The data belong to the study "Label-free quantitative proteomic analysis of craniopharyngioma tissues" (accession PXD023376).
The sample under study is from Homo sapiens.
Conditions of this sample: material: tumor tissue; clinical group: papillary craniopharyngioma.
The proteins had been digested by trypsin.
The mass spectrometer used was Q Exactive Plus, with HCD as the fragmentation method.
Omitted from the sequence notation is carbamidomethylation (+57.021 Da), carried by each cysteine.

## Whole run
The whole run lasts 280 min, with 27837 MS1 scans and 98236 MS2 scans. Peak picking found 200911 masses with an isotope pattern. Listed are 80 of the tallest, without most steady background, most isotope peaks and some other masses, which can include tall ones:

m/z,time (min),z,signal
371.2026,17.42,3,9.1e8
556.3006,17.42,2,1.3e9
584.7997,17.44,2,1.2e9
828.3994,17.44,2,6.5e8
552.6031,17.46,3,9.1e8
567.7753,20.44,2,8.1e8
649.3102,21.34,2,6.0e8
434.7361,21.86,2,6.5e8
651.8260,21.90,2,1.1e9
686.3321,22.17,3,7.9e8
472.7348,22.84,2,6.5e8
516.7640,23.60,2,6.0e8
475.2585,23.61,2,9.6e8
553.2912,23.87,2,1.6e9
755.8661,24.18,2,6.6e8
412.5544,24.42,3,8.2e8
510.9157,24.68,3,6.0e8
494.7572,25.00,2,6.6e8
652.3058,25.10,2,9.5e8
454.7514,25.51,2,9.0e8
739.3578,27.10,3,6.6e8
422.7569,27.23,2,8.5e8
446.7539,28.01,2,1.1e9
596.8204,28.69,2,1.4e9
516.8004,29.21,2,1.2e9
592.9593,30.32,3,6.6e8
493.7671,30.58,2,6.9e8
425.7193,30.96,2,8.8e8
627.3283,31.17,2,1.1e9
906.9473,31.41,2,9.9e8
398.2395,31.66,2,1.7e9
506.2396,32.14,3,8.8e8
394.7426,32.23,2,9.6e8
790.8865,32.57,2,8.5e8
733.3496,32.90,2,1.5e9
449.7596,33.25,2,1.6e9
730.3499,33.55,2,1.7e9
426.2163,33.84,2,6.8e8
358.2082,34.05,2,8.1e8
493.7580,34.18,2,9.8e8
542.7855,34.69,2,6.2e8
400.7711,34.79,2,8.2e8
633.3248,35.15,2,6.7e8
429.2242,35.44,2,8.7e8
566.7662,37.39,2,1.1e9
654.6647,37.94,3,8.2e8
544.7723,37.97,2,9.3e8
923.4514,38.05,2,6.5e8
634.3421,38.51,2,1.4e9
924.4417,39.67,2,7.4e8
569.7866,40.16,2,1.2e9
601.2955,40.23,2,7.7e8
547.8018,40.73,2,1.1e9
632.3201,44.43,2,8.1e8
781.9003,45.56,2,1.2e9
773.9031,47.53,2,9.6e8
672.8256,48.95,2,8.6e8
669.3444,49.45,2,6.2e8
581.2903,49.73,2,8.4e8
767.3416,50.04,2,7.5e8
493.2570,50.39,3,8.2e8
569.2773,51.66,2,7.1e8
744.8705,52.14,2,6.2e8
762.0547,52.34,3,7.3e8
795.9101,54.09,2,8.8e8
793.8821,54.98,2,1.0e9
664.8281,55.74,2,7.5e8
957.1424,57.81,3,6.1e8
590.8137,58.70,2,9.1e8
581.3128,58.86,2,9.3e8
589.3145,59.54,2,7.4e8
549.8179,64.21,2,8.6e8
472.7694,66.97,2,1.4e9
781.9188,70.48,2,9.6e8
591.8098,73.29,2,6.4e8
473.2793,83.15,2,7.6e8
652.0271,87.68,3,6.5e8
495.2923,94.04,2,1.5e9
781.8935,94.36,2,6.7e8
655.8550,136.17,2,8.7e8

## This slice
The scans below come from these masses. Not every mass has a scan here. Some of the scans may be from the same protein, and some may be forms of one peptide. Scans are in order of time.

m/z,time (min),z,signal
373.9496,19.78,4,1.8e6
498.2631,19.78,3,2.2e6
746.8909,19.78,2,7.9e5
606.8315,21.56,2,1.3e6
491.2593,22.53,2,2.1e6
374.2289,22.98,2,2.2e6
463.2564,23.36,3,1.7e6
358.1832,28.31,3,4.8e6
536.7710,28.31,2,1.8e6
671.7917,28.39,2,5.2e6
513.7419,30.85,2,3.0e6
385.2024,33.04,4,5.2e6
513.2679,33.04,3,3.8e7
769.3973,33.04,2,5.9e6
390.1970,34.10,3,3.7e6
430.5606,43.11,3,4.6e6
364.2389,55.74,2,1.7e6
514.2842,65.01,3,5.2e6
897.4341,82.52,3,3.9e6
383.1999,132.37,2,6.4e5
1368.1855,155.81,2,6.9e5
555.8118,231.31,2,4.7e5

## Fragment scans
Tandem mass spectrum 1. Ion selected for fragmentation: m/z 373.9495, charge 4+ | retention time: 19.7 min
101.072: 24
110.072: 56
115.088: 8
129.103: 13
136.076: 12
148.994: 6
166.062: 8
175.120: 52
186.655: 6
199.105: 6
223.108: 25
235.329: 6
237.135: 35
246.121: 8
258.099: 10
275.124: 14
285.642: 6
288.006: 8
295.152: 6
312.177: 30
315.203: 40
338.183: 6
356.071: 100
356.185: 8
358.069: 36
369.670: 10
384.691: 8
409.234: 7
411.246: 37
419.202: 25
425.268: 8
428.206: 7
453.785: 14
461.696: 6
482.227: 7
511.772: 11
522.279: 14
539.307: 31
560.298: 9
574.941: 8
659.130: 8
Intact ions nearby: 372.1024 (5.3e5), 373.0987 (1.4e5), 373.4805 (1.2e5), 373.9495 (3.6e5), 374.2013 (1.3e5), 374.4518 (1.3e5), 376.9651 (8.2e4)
Peptide call: VHHPPEASVQVHR
Certainty: high
Other candidates: none
From: Latent-transforming growth factor beta-binding protein 3 (LTBP3, Q9NS15)
Peak labels: 101.07 -> immonium Q, 110.07 -> immonium H, 175.12 -> y1, 237.14 -> b2, 275.12 -> int HH, 295.15 -> y2-NH3, 312.18 -> y2, 356.19 -> b3-H2O, 384.69 -> b7²⁺, 411.25 -> y3, 419.20 -> b8-H2O²⁺, 428.21 -> b8²⁺, 482.23 -> int PPEAS, 511.77 -> y9²⁺, 522.28 -> y4-NH3, 539.31 -> y4, 560.30 -> y10²⁺

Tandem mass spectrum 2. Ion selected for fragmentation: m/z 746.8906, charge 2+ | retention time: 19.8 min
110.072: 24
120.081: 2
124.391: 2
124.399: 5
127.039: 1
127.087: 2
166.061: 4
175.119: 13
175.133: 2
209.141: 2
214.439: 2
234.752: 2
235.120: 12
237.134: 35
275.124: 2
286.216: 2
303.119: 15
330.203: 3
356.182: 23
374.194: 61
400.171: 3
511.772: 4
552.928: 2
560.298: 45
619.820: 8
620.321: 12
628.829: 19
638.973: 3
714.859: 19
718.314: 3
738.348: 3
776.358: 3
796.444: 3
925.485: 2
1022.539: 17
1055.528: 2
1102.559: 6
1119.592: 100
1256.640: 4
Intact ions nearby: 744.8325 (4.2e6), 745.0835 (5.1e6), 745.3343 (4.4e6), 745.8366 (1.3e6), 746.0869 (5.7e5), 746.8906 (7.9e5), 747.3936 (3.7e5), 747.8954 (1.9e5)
Same neutral mass as scan 1, in a different charge state and at about the same time. The peaks in common include scan 1's b2, y1, y9²⁺ and y10²⁺.
Peptide call: VHHPPEASVQVHR
Certainty: high
Other candidates: none
From: Latent-transforming growth factor beta-binding protein 3 (LTBP3, Q9NS15)
Peak labels: 110.07 -> immonium H, 175.12 -> y1, 209.14 -> a2, 235.12 -> int HP, 237.13 -> b2, 275.12 -> int HH, 356.18 -> b3-H2O, 374.19 -> b3, 511.77 -> y9²⁺, 560.30 -> y10²⁺, 619.82 -> y11-H2O²⁺, 620.32 -> y11-NH3²⁺, 628.83 -> y11²⁺, 796.44 -> y7, 925.49 -> y8, 1022.54 -> y9, 1102.56 -> y10-NH3, 1119.59 -> y10, 1256.64 -> y11

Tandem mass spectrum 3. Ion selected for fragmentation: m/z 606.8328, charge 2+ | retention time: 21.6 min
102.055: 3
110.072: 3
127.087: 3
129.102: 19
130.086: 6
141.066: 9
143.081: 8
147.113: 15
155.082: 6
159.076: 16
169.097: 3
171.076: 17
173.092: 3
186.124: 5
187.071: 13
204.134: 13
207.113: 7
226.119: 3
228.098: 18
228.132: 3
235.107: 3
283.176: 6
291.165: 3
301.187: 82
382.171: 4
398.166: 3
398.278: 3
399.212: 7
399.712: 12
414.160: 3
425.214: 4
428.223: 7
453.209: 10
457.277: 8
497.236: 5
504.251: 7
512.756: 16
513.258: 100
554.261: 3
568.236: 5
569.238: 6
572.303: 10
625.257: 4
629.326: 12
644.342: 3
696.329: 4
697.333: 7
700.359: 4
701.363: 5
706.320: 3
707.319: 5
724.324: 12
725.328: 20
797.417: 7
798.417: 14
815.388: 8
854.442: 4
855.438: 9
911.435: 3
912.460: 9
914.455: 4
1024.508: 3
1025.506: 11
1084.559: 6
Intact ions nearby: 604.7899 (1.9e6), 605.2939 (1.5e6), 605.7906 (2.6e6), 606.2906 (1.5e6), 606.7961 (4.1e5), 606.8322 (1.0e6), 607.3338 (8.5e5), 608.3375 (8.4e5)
Peptide call: GTKPPLQEAGSK
Certainty: low
Other candidates: AAREILHAM[Oxidation]GK (very low)
From: Zinc finger and SCAN domain-containing protein 21 (ZSCAN21, Q9Y5A6), if the peptide is right
Peak labels (best match): 102.06 -> immonium E, 129.10 -> y1-H2O, 130.09 -> y1-NH3, 141.07 -> b2-H2O, 147.11 -> y1, 159.08 -> b2, 291.17 -> y3

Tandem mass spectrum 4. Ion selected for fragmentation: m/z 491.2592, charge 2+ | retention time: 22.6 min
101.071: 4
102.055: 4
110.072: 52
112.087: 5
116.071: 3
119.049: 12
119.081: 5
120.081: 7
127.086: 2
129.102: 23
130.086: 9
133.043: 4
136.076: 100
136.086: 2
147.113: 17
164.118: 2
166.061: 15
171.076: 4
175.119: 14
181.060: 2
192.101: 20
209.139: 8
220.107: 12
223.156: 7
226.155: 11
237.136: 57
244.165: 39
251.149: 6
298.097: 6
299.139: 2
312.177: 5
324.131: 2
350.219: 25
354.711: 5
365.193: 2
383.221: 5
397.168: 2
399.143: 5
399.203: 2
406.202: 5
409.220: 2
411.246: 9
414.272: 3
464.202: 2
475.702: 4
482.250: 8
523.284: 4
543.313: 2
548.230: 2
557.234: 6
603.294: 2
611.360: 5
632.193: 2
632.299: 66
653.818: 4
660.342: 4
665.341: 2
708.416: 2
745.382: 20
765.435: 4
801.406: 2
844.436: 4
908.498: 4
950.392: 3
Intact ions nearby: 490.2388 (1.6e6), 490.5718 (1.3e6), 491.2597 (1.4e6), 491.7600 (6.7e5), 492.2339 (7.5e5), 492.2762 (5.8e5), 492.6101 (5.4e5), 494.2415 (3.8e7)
Peptide call: VHIPESSGR
Certainty: high
Other candidates: none
From: Nuclear factor of activated T-cells, cytoplasmic 2 (NFATC2, Q13469)
Peak labels: 102.06 -> immonium E, 110.07 -> immonium H, 112.09 -> immonium R-NH3, 175.12 -> y1, 209.14 -> a2, 237.14 -> b2, 350.22 -> b3, 406.20 -> y4, 482.25 -> prec-H2O²⁺, 632.30 -> y6, 745.38 -> y7

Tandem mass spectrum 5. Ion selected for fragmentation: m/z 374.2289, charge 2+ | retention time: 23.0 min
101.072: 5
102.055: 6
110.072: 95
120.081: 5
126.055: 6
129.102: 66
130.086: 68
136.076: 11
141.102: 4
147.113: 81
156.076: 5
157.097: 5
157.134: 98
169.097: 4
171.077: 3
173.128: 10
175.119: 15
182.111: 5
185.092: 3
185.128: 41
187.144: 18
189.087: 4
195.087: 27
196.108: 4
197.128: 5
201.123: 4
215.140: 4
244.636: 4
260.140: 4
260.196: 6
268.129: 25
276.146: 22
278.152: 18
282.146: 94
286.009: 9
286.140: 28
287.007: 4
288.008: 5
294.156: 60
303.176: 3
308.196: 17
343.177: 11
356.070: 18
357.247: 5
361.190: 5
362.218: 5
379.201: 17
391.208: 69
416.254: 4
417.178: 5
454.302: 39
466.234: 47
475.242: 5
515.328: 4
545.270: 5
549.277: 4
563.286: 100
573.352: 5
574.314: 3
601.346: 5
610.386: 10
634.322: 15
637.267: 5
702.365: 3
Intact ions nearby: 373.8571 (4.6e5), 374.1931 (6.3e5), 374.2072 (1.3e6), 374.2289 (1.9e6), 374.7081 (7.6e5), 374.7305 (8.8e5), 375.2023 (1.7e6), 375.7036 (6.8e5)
Peptide call: HGVPPLK
Certainty: high
Other candidates: none
From: Golgi-associated plant pathogenesis-related protein 1 (GLIPR2, Q9H4G4)
Peak labels: 110.07 -> immonium H, 129.10 -> y1-H2O, 130.09 -> y1-NH3, 147.11 -> y1, 195.09 -> b2, 196.11 -> b4²⁺, 244.64 -> b5²⁺, 260.20 -> y2, 276.15 -> b3-H2O, 294.16 -> b3, 308.20 -> int PPL, 357.25 -> y3, 391.21 -> b4, 454.30 -> y4, 573.35 -> a6, 601.35 -> b6, 610.39 -> y6

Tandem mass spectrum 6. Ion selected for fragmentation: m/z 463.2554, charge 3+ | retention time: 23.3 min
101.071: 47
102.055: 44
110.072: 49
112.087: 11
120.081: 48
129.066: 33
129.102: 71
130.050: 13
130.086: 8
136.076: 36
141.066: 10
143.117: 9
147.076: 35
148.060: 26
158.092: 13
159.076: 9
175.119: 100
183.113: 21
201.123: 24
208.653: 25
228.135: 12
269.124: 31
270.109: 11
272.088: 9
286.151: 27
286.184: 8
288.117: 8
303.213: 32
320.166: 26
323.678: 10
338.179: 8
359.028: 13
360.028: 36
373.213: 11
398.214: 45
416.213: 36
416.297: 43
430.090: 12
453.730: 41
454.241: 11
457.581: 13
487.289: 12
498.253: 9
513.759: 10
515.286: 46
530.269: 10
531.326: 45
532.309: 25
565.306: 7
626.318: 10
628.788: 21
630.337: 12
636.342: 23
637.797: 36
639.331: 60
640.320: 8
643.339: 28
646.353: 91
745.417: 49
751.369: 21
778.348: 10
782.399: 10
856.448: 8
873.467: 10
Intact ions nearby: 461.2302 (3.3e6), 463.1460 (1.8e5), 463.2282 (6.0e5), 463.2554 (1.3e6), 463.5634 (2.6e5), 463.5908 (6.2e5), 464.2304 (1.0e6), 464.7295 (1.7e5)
Peptide call: KGTEVQVDDIKR
Certainty: high
Other candidates: none
From: RuvB-like 2 (RUVBL2, Q9Y230)
Peak labels: 101.07 -> immonium Q, 102.06 -> immonium E, 112.09 -> immonium R-NH3, 158.09 -> y1-NH3, 175.12 -> y1, 208.65 -> y3²⁺, 270.11 -> int GTE-H2O, 286.18 -> y2-NH3, 288.12 -> int GTE, 303.21 -> y2, 323.68 -> y5²⁺, 373.21 -> y6²⁺, 416.21 -> b4, 416.30 -> y3, 457.58 -> prec-NH3³⁺, 487.29 -> a5, 498.25 -> b5-NH3, 515.29 -> b5, 531.33 -> y4, 626.32 -> b6-NH3, 630.34 -> y11²⁺, 643.34 -> b6, 646.35 -> y5, 745.42 -> y6, 856.45 -> y7-NH3, 873.47 -> y7

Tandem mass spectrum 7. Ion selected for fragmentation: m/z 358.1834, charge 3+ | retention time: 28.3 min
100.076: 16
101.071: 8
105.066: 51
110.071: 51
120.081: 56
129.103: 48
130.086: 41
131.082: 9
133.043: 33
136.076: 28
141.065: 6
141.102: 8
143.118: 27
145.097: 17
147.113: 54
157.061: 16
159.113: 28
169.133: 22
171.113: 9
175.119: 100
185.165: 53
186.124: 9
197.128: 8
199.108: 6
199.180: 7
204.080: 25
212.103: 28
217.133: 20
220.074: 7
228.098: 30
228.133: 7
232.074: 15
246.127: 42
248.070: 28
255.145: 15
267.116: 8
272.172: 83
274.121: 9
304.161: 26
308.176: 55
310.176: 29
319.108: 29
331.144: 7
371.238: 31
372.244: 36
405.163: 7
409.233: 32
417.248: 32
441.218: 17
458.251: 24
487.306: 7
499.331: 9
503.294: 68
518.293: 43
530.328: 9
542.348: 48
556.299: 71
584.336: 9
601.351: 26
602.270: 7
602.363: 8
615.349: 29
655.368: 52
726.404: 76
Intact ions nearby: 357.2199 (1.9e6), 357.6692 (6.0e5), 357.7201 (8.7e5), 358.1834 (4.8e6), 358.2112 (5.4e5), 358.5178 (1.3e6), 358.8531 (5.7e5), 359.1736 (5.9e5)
Peptide call: VSCAVFHPR
Certainty: high
Other candidates: none
From: Coatomer subunit alpha (COPA, P53621)
Peak labels: 110.07 -> immonium H, 120.08 -> immonium F, 133.04 -> immonium C(cam), 159.11 -> a2, 175.12 -> y1, 255.15 -> y2-NH3, 272.17 -> y2, 319.11 -> int SCA, 331.14 -> int CAV, 409.23 -> y3, 556.30 -> y4, 655.37 -> y5, 726.40 -> y6

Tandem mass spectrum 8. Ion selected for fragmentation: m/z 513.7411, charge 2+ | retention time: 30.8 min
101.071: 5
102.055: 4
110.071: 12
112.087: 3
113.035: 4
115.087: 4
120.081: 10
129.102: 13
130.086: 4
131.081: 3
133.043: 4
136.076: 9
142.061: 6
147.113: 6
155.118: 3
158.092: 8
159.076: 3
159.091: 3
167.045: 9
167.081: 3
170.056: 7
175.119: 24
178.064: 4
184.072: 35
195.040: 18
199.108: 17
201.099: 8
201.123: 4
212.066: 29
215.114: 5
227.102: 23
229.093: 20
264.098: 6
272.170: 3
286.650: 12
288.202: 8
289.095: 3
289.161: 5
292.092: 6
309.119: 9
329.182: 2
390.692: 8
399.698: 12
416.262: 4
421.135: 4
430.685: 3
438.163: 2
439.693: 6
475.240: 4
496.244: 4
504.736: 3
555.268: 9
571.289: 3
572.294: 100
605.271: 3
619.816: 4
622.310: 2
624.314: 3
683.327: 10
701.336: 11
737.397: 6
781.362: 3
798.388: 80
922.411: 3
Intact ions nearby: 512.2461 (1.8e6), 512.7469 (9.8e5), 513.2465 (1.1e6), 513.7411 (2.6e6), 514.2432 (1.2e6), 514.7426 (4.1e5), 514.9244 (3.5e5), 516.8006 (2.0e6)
Peptide call: NNPEPWNR
Certainty: high
Other candidates: none
From: NADH dehydrogenase [ubiquinone] 1 alpha subcomplex subunit 4-like 2 (NDUFA4L2, Q9NRX3)
Peak labels: 102.06 -> immonium E, 112.09 -> immonium R-NH3, 158.09 -> y1-NH3, 159.09 -> immonium W, 175.12 -> y1, 199.11 -> int PE-CO, 201.10 -> a2, 212.07 -> b2-NH3, 227.10 -> int PE, 229.09 -> b2, 286.65 -> y4²⁺, 289.16 -> y2, 309.12 -> b3-NH3, 390.69 -> y6-H2O²⁺, 399.70 -> y6²⁺, 438.16 -> b4-NH3, 475.24 -> y3, 504.74 -> prec-H2O²⁺, 555.27 -> y4-NH3, 572.29 -> y4, 683.33 -> y5-H2O, 701.34 -> y5, 781.36 -> y6-NH3, 798.39 -> y6

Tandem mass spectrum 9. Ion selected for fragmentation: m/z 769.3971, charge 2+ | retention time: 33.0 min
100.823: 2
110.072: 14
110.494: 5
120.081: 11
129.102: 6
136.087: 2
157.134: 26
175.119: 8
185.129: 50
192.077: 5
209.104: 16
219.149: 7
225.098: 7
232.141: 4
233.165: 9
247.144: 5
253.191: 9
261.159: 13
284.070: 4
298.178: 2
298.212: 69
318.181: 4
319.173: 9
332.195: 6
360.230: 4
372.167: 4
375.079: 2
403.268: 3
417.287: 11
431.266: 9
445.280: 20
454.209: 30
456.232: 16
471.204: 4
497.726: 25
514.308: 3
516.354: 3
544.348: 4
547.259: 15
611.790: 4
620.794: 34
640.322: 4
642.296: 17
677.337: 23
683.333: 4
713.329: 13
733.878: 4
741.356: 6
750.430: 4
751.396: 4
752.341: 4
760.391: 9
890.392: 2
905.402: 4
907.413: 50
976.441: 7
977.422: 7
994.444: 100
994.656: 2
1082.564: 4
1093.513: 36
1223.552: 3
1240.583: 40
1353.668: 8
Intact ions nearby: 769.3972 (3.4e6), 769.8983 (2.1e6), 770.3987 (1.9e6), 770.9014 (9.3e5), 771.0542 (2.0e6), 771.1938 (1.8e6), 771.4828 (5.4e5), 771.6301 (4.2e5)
Peptide call: ALIFVSHGAGEHSGR
Certainty: high
Other candidates: none
From: Monoglyceride lipase (MGLL, Q99685)
Peak labels: 110.07 -> immonium H, 120.08 -> immonium F, 157.13 -> a2, 175.12 -> y1, 185.13 -> b2, 219.15 -> int FV-CO, 225.10 -> int SH, 232.14 -> y2, 233.17 -> int IF-CO, 247.14 -> int FV, 261.16 -> int IF, 298.21 -> b3, 319.17 -> y3, 360.23 -> int IFV, 417.29 -> a4, 445.28 -> b4, 454.21 -> y9²⁺, 456.23 -> y4, 497.73 -> y10²⁺, 516.35 -> a5, 544.35 -> b5, 547.26 -> y11²⁺, 611.79 -> y12-H2O²⁺, 620.79 -> y12²⁺, 642.30 -> y6, 677.34 -> y13²⁺, 713.33 -> y7, 733.88 -> y14²⁺, 750.43 -> b7-H2O, 752.34 -> y8-H2O, 760.39 -> prec-H2O²⁺, 890.39 -> y9-NH3, 907.41 -> y9, 976.44 -> y10-H2O, 977.42 -> y10-NH3, 994.44 -> y10, 1082.56 -> b11, 1093.51 -> y11, 1223.55 -> y12-NH3, 1240.58 -> y12, 1353.67 -> y13

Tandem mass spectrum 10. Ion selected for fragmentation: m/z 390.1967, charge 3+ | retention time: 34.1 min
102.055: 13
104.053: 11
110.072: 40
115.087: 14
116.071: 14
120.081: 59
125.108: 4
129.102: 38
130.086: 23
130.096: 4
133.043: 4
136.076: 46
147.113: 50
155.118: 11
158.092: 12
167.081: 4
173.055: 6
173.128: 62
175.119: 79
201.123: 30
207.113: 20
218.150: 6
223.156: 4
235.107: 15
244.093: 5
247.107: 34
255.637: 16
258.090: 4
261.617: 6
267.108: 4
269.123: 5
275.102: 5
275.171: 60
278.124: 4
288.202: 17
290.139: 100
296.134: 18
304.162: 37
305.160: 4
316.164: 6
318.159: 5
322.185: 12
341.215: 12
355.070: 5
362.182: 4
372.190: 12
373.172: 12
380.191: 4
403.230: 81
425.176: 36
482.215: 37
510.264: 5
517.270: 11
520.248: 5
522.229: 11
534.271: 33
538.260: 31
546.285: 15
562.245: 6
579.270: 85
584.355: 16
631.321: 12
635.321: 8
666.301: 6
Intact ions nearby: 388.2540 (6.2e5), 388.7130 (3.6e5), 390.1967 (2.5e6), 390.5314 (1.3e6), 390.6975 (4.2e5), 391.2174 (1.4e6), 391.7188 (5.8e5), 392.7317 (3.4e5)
Peptide call: SAHELPMVER
Certainty: high
Other candidates: none
From: Nuclear factor of activated T-cells, cytoplasmic 2 (NFATC2, Q13469)
Peak labels: 102.06 -> immonium E, 104.05 -> immonium M, 110.07 -> immonium H, 158.09 -> y1-NH3, 175.12 -> y1, 278.12 -> b3-H2O, 296.13 -> b3, 304.16 -> y2, 316.16 -> y5²⁺, 318.16 -> b6²⁺, 362.18 -> int HEL-H2O, 380.19 -> int HEL, 403.23 -> y3, 425.18 -> b4, 510.26 -> a5, 520.25 -> b5-H2O, 534.27 -> y4, 538.26 -> b5, 631.32 -> y5, 635.32 -> b6

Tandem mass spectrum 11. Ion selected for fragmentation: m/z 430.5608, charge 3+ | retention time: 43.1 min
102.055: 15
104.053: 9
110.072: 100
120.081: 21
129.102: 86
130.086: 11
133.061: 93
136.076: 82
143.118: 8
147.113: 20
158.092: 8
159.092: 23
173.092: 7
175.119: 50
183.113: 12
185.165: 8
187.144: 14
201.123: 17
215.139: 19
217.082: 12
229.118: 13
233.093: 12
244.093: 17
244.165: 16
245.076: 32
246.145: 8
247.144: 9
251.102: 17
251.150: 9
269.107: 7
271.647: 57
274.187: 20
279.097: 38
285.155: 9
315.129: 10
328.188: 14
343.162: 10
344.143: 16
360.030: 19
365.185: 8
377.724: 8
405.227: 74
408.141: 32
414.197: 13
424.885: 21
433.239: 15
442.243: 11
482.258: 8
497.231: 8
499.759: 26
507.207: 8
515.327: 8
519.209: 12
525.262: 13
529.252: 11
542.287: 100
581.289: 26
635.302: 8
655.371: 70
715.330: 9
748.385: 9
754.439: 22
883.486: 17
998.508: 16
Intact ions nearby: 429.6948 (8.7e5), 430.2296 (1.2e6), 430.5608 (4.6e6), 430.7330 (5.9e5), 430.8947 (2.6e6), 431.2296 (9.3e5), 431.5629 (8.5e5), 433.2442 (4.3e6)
Peptide call: KYDEVLHMVR
Certainty: high
Other candidates: none
From: Coatomer subunit alpha (COPA, P53621)
Peak labels: 102.06 -> immonium E, 104.05 -> immonium M, 110.07 -> immonium H, 136.08 -> immonium Y, 158.09 -> y1-NH3, 175.12 -> y1, 201.12 -> int EV-CO, 217.08 -> int DE-CO, 229.12 -> int EV, 245.08 -> int DE, 251.10 -> int YD-CO, 251.15 -> int LH, 269.11 -> int HM, 271.65 -> y4²⁺, 274.19 -> y2, 279.10 -> int YD, 328.19 -> y5²⁺, 344.14 -> int DEV, 377.72 -> y6²⁺, 405.23 -> y3, 408.14 -> int YDE, 424.89 -> prec-NH3³⁺, 433.24 -> y7-H2O²⁺, 442.24 -> y7²⁺, 499.76 -> y8²⁺, 507.21 -> int YDEV, 519.21 -> b4-NH3, 525.26 -> y4-NH3, 542.29 -> y4, 581.29 -> y9²⁺, 635.30 -> b5, 655.37 -> y5, 748.39 -> b6, 754.44 -> y6, 883.49 -> y7, 998.51 -> y8

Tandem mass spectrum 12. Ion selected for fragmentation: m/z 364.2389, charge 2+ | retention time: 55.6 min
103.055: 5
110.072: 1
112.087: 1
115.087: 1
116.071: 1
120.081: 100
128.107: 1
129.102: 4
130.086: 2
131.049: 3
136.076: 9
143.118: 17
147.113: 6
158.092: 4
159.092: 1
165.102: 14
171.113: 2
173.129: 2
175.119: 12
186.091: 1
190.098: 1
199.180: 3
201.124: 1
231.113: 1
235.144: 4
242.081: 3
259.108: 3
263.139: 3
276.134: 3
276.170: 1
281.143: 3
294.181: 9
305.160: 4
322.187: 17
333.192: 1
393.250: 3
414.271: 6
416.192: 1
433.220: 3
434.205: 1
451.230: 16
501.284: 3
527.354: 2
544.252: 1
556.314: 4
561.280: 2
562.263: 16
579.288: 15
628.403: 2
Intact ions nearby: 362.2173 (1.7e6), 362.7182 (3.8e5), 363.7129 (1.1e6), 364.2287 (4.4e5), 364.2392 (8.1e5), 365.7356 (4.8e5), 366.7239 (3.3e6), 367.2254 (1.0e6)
Peptide call: VTLPGLK
Certainty: fairly high
Other candidates: none
From: Structural maintenance of chromosomes flexible hinge domain-containing protein 1 (SMCHD1, A6NHR9)
Peak labels: 129.10 -> y1-H2O, 130.09 -> y1-NH3, 147.11 -> y1, 173.13 -> a2, 201.12 -> b2, 393.25 -> b4-H2O, 414.27 -> y4, 527.35 -> y5, 628.40 -> y6

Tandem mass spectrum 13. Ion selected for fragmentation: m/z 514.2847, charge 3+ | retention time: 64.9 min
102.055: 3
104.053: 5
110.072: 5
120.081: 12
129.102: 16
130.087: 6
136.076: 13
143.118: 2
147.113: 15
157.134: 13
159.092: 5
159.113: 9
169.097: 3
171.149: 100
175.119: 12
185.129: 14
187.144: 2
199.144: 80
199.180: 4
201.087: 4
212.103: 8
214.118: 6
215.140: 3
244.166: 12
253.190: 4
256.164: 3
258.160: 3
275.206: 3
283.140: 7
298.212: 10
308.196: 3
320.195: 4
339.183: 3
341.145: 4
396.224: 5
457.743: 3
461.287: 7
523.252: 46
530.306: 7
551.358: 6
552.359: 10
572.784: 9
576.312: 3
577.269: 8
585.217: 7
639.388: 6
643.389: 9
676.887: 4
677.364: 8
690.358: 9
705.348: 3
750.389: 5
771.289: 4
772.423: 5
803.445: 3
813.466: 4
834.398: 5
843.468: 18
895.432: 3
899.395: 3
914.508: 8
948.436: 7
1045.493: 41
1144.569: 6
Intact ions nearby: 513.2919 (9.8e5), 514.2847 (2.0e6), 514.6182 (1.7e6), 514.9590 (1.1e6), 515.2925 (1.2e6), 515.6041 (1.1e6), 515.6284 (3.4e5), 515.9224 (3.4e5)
Peptide call: VVVVVPNEEDWKK
Certainty: high
Other candidates: none
From: Heterogeneous nuclear ribonucleoprotein U-like protein 2 (HNRNPUL2, Q1KMD3)
Peak labels: 102.06 -> immonium E, 129.10 -> y1-H2O, 130.09 -> y1-NH3, 147.11 -> y1, 159.09 -> immonium W, 171.15 -> a2, 199.14 -> b2, 212.10 -> int PN, 275.21 -> y2, 298.21 -> b3, 341.15 -> int PNE, 461.29 -> y3, 523.25 -> y8²⁺, 572.78 -> y9²⁺, 576.31 -> y4, 585.22 -> int PNEED, 705.35 -> y5, 771.29 -> int PNEEDW, 834.40 -> y6, 948.44 -> y7, 1045.49 -> y8, 1144.57 -> y9

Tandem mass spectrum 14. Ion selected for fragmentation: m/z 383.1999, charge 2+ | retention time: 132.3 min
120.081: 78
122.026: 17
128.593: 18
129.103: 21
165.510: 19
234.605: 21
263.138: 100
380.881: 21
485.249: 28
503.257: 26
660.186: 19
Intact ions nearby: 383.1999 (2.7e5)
Peptide call: YVPSSGR
Certainty: low
Other candidates: none
From: Synaptotagmin-8 (SYT8, Q8NBV8), if the peptide is right
Peak labels: 263.14 -> b2, 485.25 -> y5-H2O, 503.26 -> y5

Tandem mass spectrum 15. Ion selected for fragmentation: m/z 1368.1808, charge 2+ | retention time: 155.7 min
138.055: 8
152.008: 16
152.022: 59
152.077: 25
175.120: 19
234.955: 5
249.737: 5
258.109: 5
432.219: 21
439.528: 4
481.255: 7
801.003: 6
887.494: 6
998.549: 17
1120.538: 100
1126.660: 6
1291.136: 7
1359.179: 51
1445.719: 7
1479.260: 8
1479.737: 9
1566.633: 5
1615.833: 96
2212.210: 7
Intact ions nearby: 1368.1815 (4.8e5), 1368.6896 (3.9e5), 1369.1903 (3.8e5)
Peptide call: GPP[Oxidation]GRP[Oxidation]GLP[Oxidation]GADGLP[Oxidation]GPPGTM[Oxidation]LMLPFR
Certainty: very low
Other candidates: GP[Oxidation]PGRP[Oxidation]GLP[Oxidation]GADGLP[Oxidation]GPP[Oxidation]GTMLMLPFR (very low)
From: Collagen alpha-1(V) chain (COL5A1, P20908) (or a close relative), if the peptide is right
Peak labels (best match): 175.12 -> y1, 481.26 -> b5, 1120.54 -> b12, 1291.14 -> y25²⁺, 1359.18 -> prec-H2O²⁺, 1445.72 -> y13, 1615.83 -> y15

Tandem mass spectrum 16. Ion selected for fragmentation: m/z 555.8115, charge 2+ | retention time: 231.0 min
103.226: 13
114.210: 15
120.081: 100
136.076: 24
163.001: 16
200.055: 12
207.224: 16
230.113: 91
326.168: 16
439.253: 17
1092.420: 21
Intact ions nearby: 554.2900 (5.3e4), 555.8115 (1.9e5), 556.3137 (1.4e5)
Peptide call: no peptide assigned

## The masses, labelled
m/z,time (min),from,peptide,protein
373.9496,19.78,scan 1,VHHPPEASVQVHR,LTBP3
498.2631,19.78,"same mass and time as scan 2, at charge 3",VHHPPEASVQVHR,LTBP3
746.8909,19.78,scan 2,VHHPPEASVQVHR,LTBP3
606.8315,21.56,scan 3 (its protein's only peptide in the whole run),GTKPPLQEAGSK (only a guess),"ZSCAN21, if the peptide is right (rests on one peptide)"
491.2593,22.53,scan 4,VHIPESSGR,NFATC2
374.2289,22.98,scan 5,HGVPPLK,GLIPR2
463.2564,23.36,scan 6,KGTEVQVDDIKR,RUVBL2
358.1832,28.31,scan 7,VSCAVFHPR,COPA
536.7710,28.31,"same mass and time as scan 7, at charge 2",VSCAVFHPR,COPA
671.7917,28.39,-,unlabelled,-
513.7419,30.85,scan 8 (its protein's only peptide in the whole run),NNPEPWNR,NDUFA4L2 (rests on one peptide)
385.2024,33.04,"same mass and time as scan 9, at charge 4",ALIFVSHGAGEHSGR,MGLL
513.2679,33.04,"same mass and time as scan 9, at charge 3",ALIFVSHGAGEHSGR,MGLL
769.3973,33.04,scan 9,ALIFVSHGAGEHSGR,MGLL
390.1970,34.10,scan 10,SAHELPMVER,NFATC2
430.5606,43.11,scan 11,KYDEVLHMVR,COPA
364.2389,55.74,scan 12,VTLPGLK,SMCHD1
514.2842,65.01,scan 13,VVVVVPNEEDWKK,HNRNPUL2
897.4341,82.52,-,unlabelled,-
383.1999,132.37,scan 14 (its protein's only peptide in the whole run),YVPSSGR (uncertain),"SYT8, if the peptide is right (rests on one peptide)"
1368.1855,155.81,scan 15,GPP[Oxidation]GRP[Oxidation]GLP[Oxidation]GADGLP[Oxidation]GPPGTM[Oxidation]LMLPFR (only a guess),"COL5A1 (or a close relative), if the peptide is right"
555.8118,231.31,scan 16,unlabelled,-

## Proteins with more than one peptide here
- Scans 4 and 10: 2 peptides of Nuclear factor of activated T-cells, cytoplasmic 2 (NFATC2, Q13469). These scans cover residues 548-556 and 573-582 of its 925 residues.
- Scans 7 and 11: 2 peptides of Coatomer subunit alpha (COPA, P53621). These scans cover residues 252-260 and 607-616 of its 1224 residues.